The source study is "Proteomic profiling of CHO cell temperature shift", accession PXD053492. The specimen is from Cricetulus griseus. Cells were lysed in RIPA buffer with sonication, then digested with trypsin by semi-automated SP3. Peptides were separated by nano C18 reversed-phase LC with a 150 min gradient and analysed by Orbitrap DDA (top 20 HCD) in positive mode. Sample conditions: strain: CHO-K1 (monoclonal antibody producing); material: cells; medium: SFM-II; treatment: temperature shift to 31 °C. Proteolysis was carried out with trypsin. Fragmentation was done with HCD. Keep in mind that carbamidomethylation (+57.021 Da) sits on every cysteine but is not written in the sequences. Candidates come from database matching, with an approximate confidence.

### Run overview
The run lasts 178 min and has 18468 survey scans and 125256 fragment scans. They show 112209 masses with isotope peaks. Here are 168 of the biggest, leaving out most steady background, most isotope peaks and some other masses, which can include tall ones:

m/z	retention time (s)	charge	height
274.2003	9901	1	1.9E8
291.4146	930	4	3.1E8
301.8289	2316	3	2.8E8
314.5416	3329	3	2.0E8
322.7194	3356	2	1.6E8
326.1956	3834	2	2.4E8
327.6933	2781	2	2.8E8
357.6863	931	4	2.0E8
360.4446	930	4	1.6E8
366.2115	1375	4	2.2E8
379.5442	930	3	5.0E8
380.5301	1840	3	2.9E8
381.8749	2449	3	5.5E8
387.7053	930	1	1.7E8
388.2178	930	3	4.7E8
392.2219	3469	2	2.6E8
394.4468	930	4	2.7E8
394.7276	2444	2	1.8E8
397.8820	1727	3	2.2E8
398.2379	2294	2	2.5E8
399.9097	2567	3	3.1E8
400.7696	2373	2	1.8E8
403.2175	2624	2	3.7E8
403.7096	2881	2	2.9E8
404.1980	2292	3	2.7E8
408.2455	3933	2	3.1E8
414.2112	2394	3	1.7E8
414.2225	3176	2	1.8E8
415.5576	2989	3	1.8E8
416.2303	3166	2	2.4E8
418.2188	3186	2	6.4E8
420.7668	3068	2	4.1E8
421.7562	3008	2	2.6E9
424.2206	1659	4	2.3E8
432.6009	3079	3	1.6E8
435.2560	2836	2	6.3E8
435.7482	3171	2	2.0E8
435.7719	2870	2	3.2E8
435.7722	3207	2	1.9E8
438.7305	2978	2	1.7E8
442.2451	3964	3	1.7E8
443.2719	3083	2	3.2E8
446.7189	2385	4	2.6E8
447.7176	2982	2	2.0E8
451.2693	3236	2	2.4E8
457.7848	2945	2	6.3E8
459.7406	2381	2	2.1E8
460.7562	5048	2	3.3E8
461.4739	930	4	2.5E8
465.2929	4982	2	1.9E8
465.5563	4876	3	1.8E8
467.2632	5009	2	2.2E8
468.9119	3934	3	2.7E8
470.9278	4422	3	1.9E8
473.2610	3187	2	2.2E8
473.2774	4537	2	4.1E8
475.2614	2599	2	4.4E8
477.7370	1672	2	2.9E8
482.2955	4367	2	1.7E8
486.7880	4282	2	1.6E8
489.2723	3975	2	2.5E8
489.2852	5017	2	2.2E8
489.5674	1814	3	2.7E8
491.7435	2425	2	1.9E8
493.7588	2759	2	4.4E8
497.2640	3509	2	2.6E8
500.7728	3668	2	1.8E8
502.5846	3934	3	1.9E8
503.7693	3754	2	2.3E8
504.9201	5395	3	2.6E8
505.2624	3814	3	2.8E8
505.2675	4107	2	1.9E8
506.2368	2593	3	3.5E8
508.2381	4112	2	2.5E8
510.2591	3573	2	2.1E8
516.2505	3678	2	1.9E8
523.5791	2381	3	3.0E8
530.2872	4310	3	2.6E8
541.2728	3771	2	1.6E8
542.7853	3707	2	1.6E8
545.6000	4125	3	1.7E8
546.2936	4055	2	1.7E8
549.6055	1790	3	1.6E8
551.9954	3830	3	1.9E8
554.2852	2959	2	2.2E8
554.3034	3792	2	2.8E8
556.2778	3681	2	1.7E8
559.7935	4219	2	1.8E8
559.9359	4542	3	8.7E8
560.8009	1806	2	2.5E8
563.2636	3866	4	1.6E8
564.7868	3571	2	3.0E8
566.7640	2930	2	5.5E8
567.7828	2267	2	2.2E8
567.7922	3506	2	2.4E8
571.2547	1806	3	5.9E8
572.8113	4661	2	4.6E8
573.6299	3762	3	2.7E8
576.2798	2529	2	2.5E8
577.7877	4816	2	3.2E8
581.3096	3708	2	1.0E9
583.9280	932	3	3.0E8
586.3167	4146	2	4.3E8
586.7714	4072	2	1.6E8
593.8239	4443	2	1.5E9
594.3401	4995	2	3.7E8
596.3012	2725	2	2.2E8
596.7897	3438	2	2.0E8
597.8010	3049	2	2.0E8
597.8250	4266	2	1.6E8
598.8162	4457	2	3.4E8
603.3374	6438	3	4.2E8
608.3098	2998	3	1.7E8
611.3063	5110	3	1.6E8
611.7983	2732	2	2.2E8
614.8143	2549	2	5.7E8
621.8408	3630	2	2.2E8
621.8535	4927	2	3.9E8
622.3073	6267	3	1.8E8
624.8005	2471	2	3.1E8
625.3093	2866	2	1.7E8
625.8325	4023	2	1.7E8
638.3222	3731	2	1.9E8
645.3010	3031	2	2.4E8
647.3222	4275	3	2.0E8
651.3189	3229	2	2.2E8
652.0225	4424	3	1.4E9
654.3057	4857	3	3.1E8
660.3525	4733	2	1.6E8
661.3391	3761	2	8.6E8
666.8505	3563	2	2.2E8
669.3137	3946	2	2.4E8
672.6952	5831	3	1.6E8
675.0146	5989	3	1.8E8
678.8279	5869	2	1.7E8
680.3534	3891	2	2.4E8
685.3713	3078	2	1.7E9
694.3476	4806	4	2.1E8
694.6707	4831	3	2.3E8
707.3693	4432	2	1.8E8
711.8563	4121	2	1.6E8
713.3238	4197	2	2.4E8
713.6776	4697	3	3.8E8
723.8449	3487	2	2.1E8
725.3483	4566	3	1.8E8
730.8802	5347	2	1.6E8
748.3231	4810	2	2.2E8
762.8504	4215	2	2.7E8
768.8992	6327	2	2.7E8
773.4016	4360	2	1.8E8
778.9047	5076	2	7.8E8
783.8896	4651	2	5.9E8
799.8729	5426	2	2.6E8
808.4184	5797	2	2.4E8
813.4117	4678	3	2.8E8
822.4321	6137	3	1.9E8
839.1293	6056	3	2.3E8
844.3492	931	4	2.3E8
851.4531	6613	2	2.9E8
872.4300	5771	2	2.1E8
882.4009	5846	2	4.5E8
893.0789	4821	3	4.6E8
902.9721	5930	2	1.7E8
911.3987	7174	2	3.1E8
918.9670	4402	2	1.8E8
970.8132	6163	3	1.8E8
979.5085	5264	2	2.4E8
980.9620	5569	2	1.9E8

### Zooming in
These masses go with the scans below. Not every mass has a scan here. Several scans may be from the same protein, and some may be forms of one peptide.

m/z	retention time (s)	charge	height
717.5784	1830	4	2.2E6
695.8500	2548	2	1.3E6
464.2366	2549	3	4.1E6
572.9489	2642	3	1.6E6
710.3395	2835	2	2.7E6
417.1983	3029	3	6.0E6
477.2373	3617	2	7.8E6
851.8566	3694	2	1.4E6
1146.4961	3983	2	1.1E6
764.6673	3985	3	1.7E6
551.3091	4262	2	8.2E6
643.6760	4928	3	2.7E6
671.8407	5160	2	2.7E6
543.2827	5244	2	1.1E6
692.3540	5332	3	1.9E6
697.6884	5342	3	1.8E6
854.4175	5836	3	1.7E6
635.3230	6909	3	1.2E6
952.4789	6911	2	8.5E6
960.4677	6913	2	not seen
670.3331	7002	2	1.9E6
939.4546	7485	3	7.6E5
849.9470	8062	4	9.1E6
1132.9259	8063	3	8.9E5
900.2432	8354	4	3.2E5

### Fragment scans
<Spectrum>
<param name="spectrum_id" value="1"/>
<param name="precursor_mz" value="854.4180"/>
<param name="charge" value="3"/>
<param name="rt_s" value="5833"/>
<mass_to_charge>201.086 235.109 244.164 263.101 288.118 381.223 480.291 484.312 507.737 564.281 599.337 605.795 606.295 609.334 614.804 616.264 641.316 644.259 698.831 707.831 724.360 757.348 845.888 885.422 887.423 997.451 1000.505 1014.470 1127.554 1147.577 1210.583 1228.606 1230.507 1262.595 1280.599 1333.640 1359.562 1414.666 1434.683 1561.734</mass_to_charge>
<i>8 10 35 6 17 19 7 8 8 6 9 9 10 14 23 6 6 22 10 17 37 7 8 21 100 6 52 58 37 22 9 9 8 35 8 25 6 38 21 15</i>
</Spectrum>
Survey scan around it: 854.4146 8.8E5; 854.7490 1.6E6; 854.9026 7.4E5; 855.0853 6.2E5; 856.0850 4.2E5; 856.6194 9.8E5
Annotated peaks: 244.164: y(2), 381.223: y(3), 480.291: y(4), 609.334: y(5), 724.360: y(6), 887.423: y(7), 1000.505: y(8), 1147.577: y(9), 1262.595: y(10), 1333.640: y(11), 1434.683: y(12), 484.312: b(4), 599.337: b(5), 885.422: b(8), 1014.470: b(9), 507.737: b(9)^2+, 1127.554: b(10), 564.281: b(10)^2+, 1228.606: b(11), 614.804: b(11)^2+, 1414.666: b(13), 707.831: b(13)^2+, 1561.734: b(14), 997.451: b(9)-NH3, 1210.583: b(11)-H2O, 605.795: b(11)-H2O^2+, 606.295: b(11)-NH3^2+, 641.316: b(12)-H2O^2+, 698.831: b(13)-H2O^2+, 235.109: internal DF-CO, 263.101: internal DF, 288.118: internal TAD
Proposed sequence: KIEIDNGDELTADFLYDEVHPK (0.99)
From: Twinfilin-1 (Twf1, A0A3L7IAN7)

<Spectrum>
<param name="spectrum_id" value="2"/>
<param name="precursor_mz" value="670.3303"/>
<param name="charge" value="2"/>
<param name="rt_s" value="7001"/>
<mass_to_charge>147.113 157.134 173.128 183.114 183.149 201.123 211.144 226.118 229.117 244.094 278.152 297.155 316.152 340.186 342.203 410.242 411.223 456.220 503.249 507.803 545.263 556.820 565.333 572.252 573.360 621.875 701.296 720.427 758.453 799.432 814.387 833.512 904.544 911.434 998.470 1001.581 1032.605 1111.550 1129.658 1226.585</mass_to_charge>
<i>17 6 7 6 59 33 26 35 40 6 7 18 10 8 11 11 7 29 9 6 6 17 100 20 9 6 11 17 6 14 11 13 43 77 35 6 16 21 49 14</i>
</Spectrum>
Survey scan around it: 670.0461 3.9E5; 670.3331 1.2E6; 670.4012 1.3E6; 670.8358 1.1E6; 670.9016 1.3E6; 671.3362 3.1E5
Annotated peaks: 147.113: y(1), 278.152: y(2), 572.252: y(4), 701.296: y(5), 814.387: y(6), 911.434: y(7), 456.220: y(7)^2+, 998.470: y(8), 1111.550: y(9), 1226.585: y(10), 229.117: b(2), 342.203: b(3), 411.223: b(4)-H2O, 201.123: a(2), 316.152: internal DLS, 340.186: internal PLE, 503.249: internal PLEY
Proposed sequence: LDLSPLEYMMK (0.99)
From: ATP-binding cassette sub-family F member 2 (LOC100760577, A0A9J7H8T9)

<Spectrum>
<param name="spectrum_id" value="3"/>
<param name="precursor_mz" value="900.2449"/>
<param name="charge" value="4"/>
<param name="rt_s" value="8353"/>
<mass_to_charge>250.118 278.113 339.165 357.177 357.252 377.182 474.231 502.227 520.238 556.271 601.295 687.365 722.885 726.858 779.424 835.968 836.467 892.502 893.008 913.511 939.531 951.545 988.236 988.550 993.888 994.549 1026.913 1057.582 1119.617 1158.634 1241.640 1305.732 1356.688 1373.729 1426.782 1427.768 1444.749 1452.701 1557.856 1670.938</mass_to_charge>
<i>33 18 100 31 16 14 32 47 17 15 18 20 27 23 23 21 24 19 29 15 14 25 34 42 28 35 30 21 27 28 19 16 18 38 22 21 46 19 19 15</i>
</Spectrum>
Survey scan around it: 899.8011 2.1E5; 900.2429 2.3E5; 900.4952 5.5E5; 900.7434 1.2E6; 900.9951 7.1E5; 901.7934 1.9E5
Annotated peaks: 357.252: y(3), 1057.582: y(9), 1158.634: y(10), 1373.729: y(12), 687.365: y(12)^2+, 1444.749: y(13), 722.885: y(13)^2+, 1557.856: y(14), 779.424: y(14)^2+, 1670.938: y(15), 835.968: y(15)^2+, 892.502: y(16)^2+, 913.511: y(24)^3+, 993.888: y(26)^3+, 1026.913: y(27)^3+, 357.177: b(3), 520.238: b(4), 1356.688: y(12)-NH3, 339.165: b(3)-H2O, 502.227: b(4)-H2O, 601.295: b(5)-H2O, 250.118: internal NY-CO, 278.113: internal NY, 377.182: internal NYV, 836.467: y(15)^2+ isotope, 893.008: y(16)^2+ isotope
Proposed sequence: ELNYVQLEIDIKNEIIILANTTNTELKDLPK (0.90)
From: Twinfilin-1 (Twf1, A0A3L7IAN7)

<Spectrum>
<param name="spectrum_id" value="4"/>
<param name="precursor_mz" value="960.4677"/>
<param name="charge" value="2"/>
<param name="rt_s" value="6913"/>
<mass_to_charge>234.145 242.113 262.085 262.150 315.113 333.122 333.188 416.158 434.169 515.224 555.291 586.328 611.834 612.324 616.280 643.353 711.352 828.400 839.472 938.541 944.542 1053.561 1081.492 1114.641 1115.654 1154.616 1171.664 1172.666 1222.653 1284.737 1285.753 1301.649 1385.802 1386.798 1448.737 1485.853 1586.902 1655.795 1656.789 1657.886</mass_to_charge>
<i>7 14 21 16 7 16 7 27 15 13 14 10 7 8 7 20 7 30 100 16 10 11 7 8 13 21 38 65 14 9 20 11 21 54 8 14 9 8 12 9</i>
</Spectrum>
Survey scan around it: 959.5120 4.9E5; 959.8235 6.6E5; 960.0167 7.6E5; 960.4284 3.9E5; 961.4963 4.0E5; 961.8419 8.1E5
Annotated peaks: 262.150: y(2), 333.188: y(3), 586.328: y(6), 643.353: y(7), 839.472: y(9), 938.541: y(10), 1053.561: y(11), 1154.616: y(12), 1301.649: y(13), 1081.492: b(10)
Proposed sequence: GVLSDFM[Oxidation]TDVPVGPGVASR (0.90)
From: Uncharacterized protein C20orf135-like (I79_009897, G3HH02)

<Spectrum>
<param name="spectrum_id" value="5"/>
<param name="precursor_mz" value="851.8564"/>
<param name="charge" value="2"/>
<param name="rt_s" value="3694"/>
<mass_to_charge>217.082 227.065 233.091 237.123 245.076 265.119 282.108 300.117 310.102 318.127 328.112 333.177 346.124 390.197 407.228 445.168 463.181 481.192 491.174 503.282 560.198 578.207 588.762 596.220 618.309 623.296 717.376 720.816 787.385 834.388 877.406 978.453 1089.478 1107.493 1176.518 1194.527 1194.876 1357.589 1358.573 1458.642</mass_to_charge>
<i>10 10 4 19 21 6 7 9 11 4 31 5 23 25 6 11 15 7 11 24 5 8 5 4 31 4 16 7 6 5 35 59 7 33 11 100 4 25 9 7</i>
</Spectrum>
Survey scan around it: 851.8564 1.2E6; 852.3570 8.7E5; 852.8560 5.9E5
Annotated peaks: 333.177: y(3), 390.197: y(4), 503.282: y(5), 618.309: y(6), 717.376: y(7), 877.406: y(8), 978.453: y(9), 1107.493: y(10), 1194.527: y(11), 1357.589: y(12), 1458.642: y(13), 245.076: b(2), 346.124: b(3), 596.220: b(5), 1089.478: y(10)-H2O, 1176.518: y(11)-H2O, 588.762: y(11)-H2O^2+, 720.816: y(13)-H2O^2+, 227.065: b(2)-H2O, 328.112: b(3)-H2O, 491.174: b(4)-H2O, 578.207: b(5)-H2O, 217.082: a(2), 318.127: a(3), 237.123: internal TY-CO, 265.119: internal TY, 481.192: internal TYSE
Proposed sequence: EDTYSETCVDLGGEK (0.99)
From: Nuclear pore complex protein Nup133 (Nup133, A0A8C2MEZ6)

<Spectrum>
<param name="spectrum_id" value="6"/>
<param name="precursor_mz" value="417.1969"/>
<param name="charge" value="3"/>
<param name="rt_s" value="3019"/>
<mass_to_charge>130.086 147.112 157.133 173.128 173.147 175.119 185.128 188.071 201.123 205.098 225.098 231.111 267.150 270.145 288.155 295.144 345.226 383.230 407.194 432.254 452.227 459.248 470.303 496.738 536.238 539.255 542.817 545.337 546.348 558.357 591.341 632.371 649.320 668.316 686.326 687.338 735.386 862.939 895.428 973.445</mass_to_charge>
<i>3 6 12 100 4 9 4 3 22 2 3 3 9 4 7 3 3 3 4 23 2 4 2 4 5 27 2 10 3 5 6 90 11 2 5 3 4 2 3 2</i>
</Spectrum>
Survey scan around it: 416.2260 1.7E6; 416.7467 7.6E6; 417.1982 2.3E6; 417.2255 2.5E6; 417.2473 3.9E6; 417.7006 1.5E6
Annotated peaks: 175.119: y(1), 459.248: y(3), 735.386: y(5), 895.428: y(6), 496.738: y(7)^2+
Proposed sequence: EQPCYIFHR (0.90)
From: Large ribosomal subunit protein mL37 (Mrpl37, A0A3L7I6M7)

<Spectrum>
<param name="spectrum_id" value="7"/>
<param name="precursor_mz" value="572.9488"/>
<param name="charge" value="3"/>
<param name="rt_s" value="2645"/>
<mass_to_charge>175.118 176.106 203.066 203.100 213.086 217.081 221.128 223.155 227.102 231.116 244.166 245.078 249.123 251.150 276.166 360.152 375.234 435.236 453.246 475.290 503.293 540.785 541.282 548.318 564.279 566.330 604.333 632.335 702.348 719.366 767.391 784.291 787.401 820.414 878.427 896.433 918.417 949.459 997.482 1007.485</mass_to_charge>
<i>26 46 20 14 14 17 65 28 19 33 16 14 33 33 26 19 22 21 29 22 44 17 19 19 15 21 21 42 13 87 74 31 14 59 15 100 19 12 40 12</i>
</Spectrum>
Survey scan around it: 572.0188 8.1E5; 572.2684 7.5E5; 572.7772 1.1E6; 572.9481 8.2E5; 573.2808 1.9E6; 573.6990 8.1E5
Annotated peaks: 175.118: y(1), 276.166: y(2), 375.234: y(3), 503.293: y(4), 632.335: y(5), 719.366: y(6), 820.414: y(7), 949.459: y(8), 251.150: b(2), 453.246: b(4), 566.330: b(5), 702.348: y(6)-NH3, 435.236: b(4)-H2O, 548.318: b(5)-H2O, 223.155: a(2), 203.066: internal SD, 217.081: internal SE, 245.078: internal DE
Proposed sequence: HITTISDETSEQVTR (0.99)
From: GA-binding protein alpha chain (I79_011929, G3HMG5)

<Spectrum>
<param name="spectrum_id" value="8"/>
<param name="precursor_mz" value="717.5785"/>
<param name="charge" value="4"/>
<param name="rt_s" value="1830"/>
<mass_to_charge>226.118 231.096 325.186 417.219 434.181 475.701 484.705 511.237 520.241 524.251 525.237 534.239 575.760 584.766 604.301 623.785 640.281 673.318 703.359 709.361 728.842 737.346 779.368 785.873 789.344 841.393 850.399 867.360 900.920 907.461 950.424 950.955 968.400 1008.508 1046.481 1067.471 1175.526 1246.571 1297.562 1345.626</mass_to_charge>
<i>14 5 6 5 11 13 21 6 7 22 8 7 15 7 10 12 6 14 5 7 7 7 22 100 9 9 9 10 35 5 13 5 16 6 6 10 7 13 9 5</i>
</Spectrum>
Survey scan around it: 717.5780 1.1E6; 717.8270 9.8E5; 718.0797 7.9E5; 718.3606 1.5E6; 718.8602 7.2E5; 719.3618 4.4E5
Annotated peaks: 417.219: y(4), 789.344: y(7), 1046.481: y(9), 1175.526: y(10), 1246.571: y(11), 623.785: y(11)^2+, 1345.626: y(12), 673.318: y(12)^2+, 737.346: y(13)^2+, 785.873: y(14)^2+, 524.251: y(14)^3+, 850.399: y(15)^2+, 900.920: y(16)^2+, 867.360: b(8), 434.181: b(8)^2+, 968.400: b(9), 484.705: b(9)^2+, 1067.471: b(10), 534.239: b(10)^2+, 584.766: b(11)^2+, 1297.562: b(12), 475.701: b(9)-H2O^2+, 525.237: b(10)-H2O^2+, 575.760: b(11)-H2O^2+, 640.281: b(12)-H2O^2+, 226.118: internal PQ, 231.096: internal TE, 325.186: internal PQV
Proposed sequence: KGHEENGDTVTEPQVAEEKNEEANGR (0.99)
From: ATP-binding cassette sub-family F member 2 (LOC100760577, A0A9J7H8T9)

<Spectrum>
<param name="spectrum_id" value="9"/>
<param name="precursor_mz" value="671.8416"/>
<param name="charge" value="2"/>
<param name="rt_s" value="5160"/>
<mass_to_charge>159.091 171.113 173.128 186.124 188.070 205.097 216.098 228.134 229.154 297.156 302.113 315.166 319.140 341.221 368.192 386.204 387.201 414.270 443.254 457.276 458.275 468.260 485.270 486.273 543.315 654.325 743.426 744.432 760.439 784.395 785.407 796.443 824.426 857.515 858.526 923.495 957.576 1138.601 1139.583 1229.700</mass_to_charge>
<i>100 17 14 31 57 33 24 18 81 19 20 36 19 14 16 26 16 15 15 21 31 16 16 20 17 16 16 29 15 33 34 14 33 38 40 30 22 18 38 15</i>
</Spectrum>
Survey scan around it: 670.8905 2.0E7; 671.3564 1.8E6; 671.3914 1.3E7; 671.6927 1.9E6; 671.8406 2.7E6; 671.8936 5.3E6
Annotated peaks: nothing assigned
Proposed sequence: no peptide assigned
Part of the spectrum fits: LGGSAVISLEGKPL (2+, m/z 670.89): 171.113: b(2), 228.134: b(3), 229.154: y(2), 315.166: b(4), 386.204: b(5), 414.270: y(4), 485.270: b(6), 543.315: y(5), 743.426: y(7)

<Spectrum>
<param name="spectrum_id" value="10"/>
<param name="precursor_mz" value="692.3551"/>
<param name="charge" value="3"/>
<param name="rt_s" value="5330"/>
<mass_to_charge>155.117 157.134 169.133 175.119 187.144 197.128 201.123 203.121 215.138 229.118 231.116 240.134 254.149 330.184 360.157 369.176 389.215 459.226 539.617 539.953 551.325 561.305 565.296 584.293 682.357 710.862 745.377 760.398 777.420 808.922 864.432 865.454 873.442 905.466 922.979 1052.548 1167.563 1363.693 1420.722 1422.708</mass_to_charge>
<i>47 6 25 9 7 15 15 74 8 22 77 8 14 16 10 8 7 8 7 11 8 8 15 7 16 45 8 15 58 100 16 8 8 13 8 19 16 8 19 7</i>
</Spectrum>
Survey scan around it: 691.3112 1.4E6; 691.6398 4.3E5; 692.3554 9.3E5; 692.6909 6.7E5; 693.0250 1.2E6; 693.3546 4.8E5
Annotated peaks: 551.325: y(4), 777.420: y(6), 389.215: y(6)^2+, 1052.548: y(8), 1167.563: y(9), 584.293: y(9)^2+, 1363.693: y(11), 682.357: y(11)^2+, 1420.722: y(12), 710.862: y(12)^2+, 760.398: y(13)^2+, 808.922: y(14)^2+, 873.442: y(15)^2+, 922.979: y(16)^2+, 231.116: b(2), 330.184: b(3), 459.226: b(4), 864.432: y(15)-H2O^2+, 203.121: a(2), 169.133: internal PV-CO, 197.128: internal PV, 201.123: internal VE-CO, 229.118: internal VE, 254.149: internal PVG, 360.157: internal MVE, 369.176: internal GPVD, 565.296: internal PVGPVD
Proposed sequence: VMVEPVGPVDFQPETFRK (0.99)
From: Large ribosomal subunit protein mL37 (Mrpl37, A0A3L7I6M7)

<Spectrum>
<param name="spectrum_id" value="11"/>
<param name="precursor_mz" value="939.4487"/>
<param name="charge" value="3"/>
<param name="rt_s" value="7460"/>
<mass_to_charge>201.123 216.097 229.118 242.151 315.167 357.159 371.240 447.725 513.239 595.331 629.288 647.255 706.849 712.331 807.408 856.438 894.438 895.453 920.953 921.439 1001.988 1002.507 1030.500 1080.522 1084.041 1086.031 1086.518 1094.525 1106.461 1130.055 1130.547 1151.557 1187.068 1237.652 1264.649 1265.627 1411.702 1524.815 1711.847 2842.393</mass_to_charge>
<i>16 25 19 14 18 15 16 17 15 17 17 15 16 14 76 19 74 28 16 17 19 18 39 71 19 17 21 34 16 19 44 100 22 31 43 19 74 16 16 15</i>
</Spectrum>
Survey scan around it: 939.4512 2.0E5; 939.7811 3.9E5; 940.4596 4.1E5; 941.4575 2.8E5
Annotated peaks: 371.240: y(3), 595.331: y(5), 807.408: y(7), 894.438: y(8), 447.725: y(8)^2+, 1080.522: y(9), 1151.557: y(10), 1264.649: y(11), 1411.702: y(12), 1524.815: y(13), 1001.988: y(16)^2+, 1030.500: y(17)^2+, 1094.525: y(18)^2+, 1130.055: y(19)^2+, 1187.068: y(20)^2+, 229.118: b(2), 629.288: b(6), 1106.461: b(10), 1086.031: y(18)-NH3^2+, 201.123: a(2), 216.097: internal SQ, 1130.547: y(19)^2+ isotope
Proposed sequence: LDSQNAQGYEWIFIAWSPDHSPVR (0.99)
From: Twinfilin-1 (Twf1, A0A3L7IAN7)

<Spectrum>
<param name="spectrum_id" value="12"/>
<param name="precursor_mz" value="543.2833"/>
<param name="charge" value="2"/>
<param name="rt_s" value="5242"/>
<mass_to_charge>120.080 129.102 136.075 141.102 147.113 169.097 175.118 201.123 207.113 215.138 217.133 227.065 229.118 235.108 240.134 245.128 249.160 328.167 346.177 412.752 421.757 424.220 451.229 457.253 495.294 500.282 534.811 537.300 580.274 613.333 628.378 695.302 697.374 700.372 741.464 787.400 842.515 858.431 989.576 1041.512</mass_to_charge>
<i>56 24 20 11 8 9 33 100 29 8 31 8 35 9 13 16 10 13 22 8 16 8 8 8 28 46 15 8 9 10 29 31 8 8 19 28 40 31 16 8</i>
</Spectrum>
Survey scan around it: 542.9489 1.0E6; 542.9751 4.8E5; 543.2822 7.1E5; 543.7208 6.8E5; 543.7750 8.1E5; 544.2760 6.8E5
Annotated peaks: 147.113: y(1), 700.372: y(5), 787.400: y(6), 858.431: y(7), 129.102: y(1)-H2O, 120.080: imm F, 136.075: imm Y
Proposed sequence: NIASDFKYK (0.99)
From: Nebulin isoform X4 (Neb, A0A9J7H460)

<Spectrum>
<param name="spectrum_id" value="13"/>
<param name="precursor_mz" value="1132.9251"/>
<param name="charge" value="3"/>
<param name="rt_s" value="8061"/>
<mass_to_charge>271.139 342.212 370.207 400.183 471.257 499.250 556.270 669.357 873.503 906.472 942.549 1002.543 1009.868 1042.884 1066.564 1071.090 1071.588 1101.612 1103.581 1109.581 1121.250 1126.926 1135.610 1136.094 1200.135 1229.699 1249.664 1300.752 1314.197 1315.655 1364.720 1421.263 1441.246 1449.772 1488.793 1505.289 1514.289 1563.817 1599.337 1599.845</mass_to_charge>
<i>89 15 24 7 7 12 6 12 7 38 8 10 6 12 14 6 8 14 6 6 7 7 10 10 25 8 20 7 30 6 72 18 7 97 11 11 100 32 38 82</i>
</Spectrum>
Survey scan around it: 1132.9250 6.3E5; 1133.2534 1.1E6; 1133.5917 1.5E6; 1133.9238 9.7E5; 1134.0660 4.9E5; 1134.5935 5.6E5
Annotated peaks: 873.503: y(7), 1002.543: y(8), 1101.612: y(9), 1229.699: y(10), 1300.752: y(11), 1071.090: y(18)^2+, 1135.610: y(19)^2+, 1200.135: y(20)^2+, 1249.664: y(21)^2+, 1314.197: y(22)^2+, 1364.720: y(23)^2+, 1421.263: y(24)^2+, 1449.772: y(25)^2+, 1514.289: y(26)^2+, 1563.817: y(27)^2+, 1042.884: y(27)^3+, 1599.337: y(28)^2+, 1066.564: y(28)^3+, 271.139: b(3), 370.207: b(4), 499.250: b(5), 556.270: b(6), 669.357: b(7), 1441.246: y(25)-NH3^2+, 1505.289: y(26)-H2O^2+, 342.212: a(4), 471.257: a(5), 1126.926: prec-H2O^3+, 1071.588: y(18)^2+ isotope, 1599.845: y(28)^2+ isotope
Proposed sequence: AQAVEGLTEVEEEELRAELAKVEEEIITLR (0.99)
From: Uncharacterized protein C20orf135-like (I79_009897, G3HH02)

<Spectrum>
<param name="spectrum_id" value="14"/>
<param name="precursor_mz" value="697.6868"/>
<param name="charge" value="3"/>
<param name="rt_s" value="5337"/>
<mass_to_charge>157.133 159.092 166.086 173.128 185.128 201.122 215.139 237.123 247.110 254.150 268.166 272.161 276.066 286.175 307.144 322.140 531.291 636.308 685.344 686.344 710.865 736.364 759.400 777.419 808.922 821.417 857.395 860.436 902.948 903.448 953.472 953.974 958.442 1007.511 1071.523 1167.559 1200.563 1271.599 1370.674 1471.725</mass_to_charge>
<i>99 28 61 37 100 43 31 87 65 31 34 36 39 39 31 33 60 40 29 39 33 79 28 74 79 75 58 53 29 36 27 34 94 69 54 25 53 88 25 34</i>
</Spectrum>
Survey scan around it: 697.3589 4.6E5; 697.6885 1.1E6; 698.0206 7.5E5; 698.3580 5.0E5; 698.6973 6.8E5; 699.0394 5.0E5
Against scan 10, this peptide measures about 16.00 Da heavier. The peaks in common include scan 10's y(6), y(9), y(12)^2+ and y(14)^2+. Shifted by that mass: that scan's b(2) to 247.110.
Annotated peaks: 777.419: y(6), 1167.559: y(9), 710.865: y(12)^2+, 808.922: y(14)^2+, 247.110: b(2), 759.400: y(6)-H2O
Proposed sequence: VM[Oxidation]VEPVGPVDFQPETFRK (0.90)
From: Large ribosomal subunit protein mL37 (Mrpl37, A0A3L7I6M7)
Further peaks fit a co-eluting peptide: LATYGITVAELTGDHQLCK (3+, m/z 697.36): 185.128: b(2), 286.175: b(3), 307.144: y(2), 685.344: y(5), 857.395: y(7), 958.442: y(8), 1071.523: y(9), 1200.563: y(10), 1271.599: y(11), 1370.674: y(12)

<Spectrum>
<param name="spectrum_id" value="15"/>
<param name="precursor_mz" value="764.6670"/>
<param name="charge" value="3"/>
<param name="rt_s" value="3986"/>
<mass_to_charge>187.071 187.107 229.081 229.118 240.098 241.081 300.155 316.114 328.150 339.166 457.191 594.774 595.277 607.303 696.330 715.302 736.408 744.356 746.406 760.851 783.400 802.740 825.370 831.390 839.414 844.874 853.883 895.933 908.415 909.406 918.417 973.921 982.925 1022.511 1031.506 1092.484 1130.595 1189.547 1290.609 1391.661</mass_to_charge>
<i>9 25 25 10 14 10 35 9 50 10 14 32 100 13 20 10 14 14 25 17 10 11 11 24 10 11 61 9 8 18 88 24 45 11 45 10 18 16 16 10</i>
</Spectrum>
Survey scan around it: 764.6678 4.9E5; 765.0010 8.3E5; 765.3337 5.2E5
Annotated peaks: 607.303: y(7), 744.356: y(8), 831.390: y(9), 918.417: y(10), 1031.506: y(11), 1290.609: y(13), 1391.661: y(14), 696.330: y(14)^2+, 760.851: y(15)^2+, 825.370: y(16)^2+, 853.883: y(17)^2+, 982.925: y(19)^2+, 229.081: b(2), 328.150: b(3), 457.191: b(4), 844.874: y(17)-H2O^2+, 909.406: y(18)-H2O^2+, 973.921: y(19)-H2O^2+, 300.155: a(3), 187.071: internal EG, 229.118: internal VE, 316.114: internal EEG
Proposed sequence: [Acetyl]-ADVEEGEETCVLSSHSGTAGSK (0.99)
From: RING-box protein 2 (Rnf7, A0A8C2MV87)

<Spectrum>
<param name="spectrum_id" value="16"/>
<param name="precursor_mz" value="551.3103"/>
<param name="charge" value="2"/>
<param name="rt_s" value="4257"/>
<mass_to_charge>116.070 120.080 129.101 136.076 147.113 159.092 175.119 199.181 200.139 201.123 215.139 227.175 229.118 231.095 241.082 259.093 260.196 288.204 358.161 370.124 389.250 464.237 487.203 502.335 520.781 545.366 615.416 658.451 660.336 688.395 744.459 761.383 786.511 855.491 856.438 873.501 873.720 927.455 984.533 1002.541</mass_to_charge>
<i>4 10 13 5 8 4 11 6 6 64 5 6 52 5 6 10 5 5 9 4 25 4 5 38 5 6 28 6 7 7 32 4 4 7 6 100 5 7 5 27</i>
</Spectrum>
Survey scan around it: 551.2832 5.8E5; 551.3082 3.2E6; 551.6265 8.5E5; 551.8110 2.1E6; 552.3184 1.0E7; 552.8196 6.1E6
Annotated peaks: 175.119: y(1), 288.204: y(2), 389.250: y(3), 502.335: y(4), 615.416: y(5), 744.459: y(6), 873.501: y(7), 1002.541: y(8), 229.118: b(2), 358.161: b(3), 487.203: b(4), 855.491: y(7)-H2O, 984.533: y(8)-H2O, 201.123: a(2), 199.181: internal II-CO, 215.139: internal IT, 227.175: internal II, 231.095: internal EE-CO, 241.082: internal EE-H2O, 259.093: internal EE
Proposed sequence: VEEEIITLR (0.99)
From: Uncharacterized protein C20orf135-like (I79_009897, G3HH02)

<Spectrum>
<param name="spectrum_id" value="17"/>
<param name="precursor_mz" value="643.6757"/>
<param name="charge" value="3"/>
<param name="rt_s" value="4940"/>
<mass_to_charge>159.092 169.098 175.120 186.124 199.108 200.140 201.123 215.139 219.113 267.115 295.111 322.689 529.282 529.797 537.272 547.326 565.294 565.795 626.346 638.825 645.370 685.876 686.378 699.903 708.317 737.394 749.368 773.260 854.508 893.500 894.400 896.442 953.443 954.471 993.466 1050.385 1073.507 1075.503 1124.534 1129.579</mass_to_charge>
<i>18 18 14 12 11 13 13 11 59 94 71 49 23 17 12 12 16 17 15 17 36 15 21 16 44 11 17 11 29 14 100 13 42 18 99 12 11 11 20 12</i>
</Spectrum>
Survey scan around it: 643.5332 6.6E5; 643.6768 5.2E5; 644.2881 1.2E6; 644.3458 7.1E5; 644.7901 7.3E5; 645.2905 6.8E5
Annotated peaks: 175.120: y(1), 547.326: y(5), 322.689: y(6)^2+, 854.508: y(8), 699.903: y(13)^2+
Proposed sequence: GSN[Deamidated]GTILSTKDPLPTIASR (0.60)
From: Large ribosomal subunit protein mL37 (Mrpl37, A0A3L7I6M7), if the peptide is right

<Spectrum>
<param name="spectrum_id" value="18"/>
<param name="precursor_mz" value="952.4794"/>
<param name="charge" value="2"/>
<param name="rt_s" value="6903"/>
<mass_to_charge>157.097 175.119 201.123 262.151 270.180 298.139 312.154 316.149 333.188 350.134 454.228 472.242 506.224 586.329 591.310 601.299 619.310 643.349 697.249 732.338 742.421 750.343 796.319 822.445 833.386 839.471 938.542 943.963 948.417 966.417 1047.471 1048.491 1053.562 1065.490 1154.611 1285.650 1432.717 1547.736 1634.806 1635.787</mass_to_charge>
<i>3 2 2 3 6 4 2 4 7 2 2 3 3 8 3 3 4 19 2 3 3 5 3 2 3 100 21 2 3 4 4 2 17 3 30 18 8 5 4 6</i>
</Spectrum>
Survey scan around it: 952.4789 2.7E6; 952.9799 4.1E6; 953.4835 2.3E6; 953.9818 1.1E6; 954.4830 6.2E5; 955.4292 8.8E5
Relative to scan 4, the neutral mass is about 15.98 Da lighter. Recurring here: scan 4's y(2), y(3), y(6), y(7), y(9), y(10), y(11) and y(12). Shifted by that mass: scan 4's y(13) to 1285.650.
Annotated peaks: 175.119: y(1), 262.151: y(2), 333.188: y(3), 586.329: y(6), 643.349: y(7), 742.421: y(8), 839.471: y(9), 938.542: y(10), 1053.562: y(11), 1154.611: y(12), 1285.650: y(13), 1432.717: y(14), 1547.736: y(15), 1634.806: y(16), 157.097: b(2), 270.180: b(3), 472.242: b(5), 619.310: b(6), 750.343: b(7), 966.417: b(9), 1065.490: b(10), 822.445: y(9)-NH3, 454.228: b(5)-H2O, 601.299: b(6)-H2O, 732.338: b(7)-H2O, 833.386: b(8)-H2O, 948.417: b(9)-H2O, 1047.471: b(10)-H2O, 591.310: a(6), 943.963: prec-NH3^2+, 201.123: internal LS, 298.139: internal LSD-H2O, 312.154: internal DVP, 316.149: internal LSD, 350.134: internal SDF
Proposed sequence: GVLSDFMTDVPVGPGVASR (0.99)
From: Uncharacterized protein C20orf135-like (I79_009897, G3HH02)

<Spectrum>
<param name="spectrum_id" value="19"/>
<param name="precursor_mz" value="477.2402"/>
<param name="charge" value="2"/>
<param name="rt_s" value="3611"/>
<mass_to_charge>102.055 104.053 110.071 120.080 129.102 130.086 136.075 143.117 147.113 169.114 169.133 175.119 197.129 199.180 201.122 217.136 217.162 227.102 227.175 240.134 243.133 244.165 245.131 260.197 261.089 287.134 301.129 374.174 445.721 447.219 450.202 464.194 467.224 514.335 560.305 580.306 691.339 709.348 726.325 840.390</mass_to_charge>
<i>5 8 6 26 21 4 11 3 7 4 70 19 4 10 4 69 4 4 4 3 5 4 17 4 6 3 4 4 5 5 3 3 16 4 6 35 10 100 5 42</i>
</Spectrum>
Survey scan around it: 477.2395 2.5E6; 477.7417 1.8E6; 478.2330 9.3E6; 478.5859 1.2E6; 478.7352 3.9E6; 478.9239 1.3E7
Annotated peaks: 175.119: y(1), 467.224: y(3), 580.306: y(4), 709.348: y(5), 840.390: y(6), 245.131: b(2), 374.174: b(3), 287.134: y(2)-NH3, 450.202: y(3)-NH3, 691.339: y(5)-H2O, 217.136: a(2), 243.133: internal EL, 261.089: internal ME, 102.055: imm E, 104.053: imm M, 136.075: imm Y
Proposed sequence: LMELYER (0.99)
From: ATP-binding cassette sub-family F member 2 (LOC100760577, A0A9J7H8T9)

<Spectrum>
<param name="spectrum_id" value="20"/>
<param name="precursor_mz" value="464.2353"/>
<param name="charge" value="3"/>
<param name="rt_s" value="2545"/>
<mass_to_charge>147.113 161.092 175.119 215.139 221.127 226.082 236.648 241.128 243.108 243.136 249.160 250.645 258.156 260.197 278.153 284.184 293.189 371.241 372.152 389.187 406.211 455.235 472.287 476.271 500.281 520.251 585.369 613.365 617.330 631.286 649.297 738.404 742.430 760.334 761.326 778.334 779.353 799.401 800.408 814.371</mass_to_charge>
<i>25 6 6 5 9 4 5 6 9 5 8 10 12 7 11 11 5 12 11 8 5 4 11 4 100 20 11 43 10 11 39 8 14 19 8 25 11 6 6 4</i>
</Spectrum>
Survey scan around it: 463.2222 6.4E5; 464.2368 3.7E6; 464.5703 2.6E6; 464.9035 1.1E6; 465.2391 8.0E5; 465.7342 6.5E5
Annotated peaks: 147.113: y(1), 278.153: y(2), 406.211: y(3), 520.251: y(4), 649.297: y(5), 778.334: y(6), 258.156: b(2), 371.241: b(3), 500.281: b(4), 250.645: b(4)^2+, 613.365: b(5), 389.187: y(3)-NH3, 631.286: y(5)-H2O, 760.334: y(6)-H2O, 241.128: b(2)-NH3, 472.287: a(4), 585.369: a(5), 215.139: internal LE-CO, 243.108: internal NQ, 243.136: internal LE, 372.152: internal ENQ
Proposed sequence: TRLELEENQMK (0.99)
From: ATP-binding cassette sub-family F member 2 (LOC100760577, A0A9J7H8T9)

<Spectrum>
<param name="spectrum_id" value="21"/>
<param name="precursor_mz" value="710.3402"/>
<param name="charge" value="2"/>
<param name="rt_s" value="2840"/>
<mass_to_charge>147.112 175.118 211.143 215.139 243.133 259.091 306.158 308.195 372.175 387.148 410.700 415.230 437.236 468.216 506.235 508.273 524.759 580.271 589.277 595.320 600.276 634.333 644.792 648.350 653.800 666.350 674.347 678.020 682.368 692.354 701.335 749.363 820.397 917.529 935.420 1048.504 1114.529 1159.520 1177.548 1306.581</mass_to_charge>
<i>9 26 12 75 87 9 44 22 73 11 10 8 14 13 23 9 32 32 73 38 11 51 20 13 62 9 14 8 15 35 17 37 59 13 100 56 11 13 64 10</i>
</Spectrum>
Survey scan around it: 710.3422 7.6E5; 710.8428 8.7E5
Annotated peaks: 175.118: y(1), 306.158: y(2), 506.235: y(4), 634.333: y(5), 749.363: y(6), 820.397: y(7), 410.700: y(7)^2+, 935.420: y(8), 468.216: y(8)^2+, 1048.504: y(9), 524.759: y(9)^2+, 1177.548: y(10), 589.277: y(10)^2+, 1306.581: y(11), 653.800: y(11)^2+, 243.133: b(2), 372.175: b(3), 1114.529: b(10), 580.271: y(10)-H2O^2+, 644.792: y(11)-H2O^2+, 215.139: a(2), 701.335: prec-H2O^2+, 259.091: internal EE
Proposed sequence: LEELDADKAEMR (0.99)
From: ATP-binding cassette sub-family F member 2 (LOC100760577, A0A9J7H8T9)

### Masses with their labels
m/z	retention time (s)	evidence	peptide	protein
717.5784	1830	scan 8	KGHEENGDTVTEPQVAEEKNEEANGR	ATP-binding cassette sub-family F member 2 (A0A9J7H8T9)
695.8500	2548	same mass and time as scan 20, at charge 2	TRLELEENQMK	ATP-binding cassette sub-family F member 2 (A0A9J7H8T9)
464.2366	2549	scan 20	TRLELEENQMK	ATP-binding cassette sub-family F member 2 (A0A9J7H8T9)
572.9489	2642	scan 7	HITTISDETSEQVTR	GA-binding protein alpha chain (G3HMG5)
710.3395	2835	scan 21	LEELDADKAEMR	ATP-binding cassette sub-family F member 2 (A0A9J7H8T9)
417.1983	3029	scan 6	EQPCYIFHR	Mrpl37
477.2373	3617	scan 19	LMELYER	ATP-binding cassette sub-family F member 2 (A0A9J7H8T9)
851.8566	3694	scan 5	EDTYSETCVDLGGEK	Nup133
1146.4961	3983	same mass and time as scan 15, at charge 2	[Acetyl]-ADVEEGEETCVLSSHSGTAGSK	Rnf7
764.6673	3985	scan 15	[Acetyl]-ADVEEGEETCVLSSHSGTAGSK	Rnf7
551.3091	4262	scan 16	VEEEIITLR	Uncharacterized protein C20orf135-like (G3HH02)
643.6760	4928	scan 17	GSN[Deamidated]GTILSTKDPLPTIASR (uncertain)	Mrpl37, if the peptide is right
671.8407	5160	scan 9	not assigned	-
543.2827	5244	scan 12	NIASDFKYK	Neb
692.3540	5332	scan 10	VMVEPVGPVDFQPETFRK	Mrpl37
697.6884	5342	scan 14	VM[Oxidation]VEPVGPVDFQPETFRK	Mrpl37
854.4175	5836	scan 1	KIEIDNGDELTADFLYDEVHPK	Twf1
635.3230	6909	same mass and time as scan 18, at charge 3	GVLSDFMTDVPVGPGVASR	Uncharacterized protein C20orf135-like (G3HH02)
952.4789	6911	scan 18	GVLSDFMTDVPVGPGVASR	Uncharacterized protein C20orf135-like (G3HH02)
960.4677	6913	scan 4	GVLSDFM[Oxidation]TDVPVGPGVASR	Uncharacterized protein C20orf135-like (G3HH02)
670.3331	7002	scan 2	LDLSPLEYMMK	ATP-binding cassette sub-family F member 2 (A0A9J7H8T9)
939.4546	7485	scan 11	LDSQNAQGYEWIFIAWSPDHSPVR	Twf1
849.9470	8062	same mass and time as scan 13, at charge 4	AQAVEGLTEVEEEELRAELAKVEEEIITLR	Uncharacterized protein C20orf135-like (G3HH02)
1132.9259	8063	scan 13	AQAVEGLTEVEEEELRAELAKVEEEIITLR	Uncharacterized protein C20orf135-like (G3HH02)
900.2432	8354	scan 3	ELNYVQLEIDIKNEIIILANTTNTELKDLPK	Twf1

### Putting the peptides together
- Scans 1, 3 and 11: 3 peptides of Twinfilin-1 (Twf1, A0A3L7IAN7). These scans cover residues 73-96, 197-227 and 294-315 of its 350 residues.
- Scans 2, 8, 19, 20 and 21: 5 peptides of ATP-binding cassette sub-family F member 2 (LOC100760577, A0A9J7H8T9). These scans cover residues 25-50, 191-209, 318-328 and 477-487 of its 625 residues.
- Scans 4, 13, 16 and 18: 3 peptides of Uncharacterized protein C20orf135-like (I79_009897, G3HH02). These scans cover residues 449-497 of its 718 residues.
- Scans 6, 10 and 14: 2 peptides of Large ribosomal subunit protein mL37 (Mrpl37, A0A3L7I6M7). These scans cover residues 101-109 and 396-413 of its 423 residues. Scan 17 may belong here too.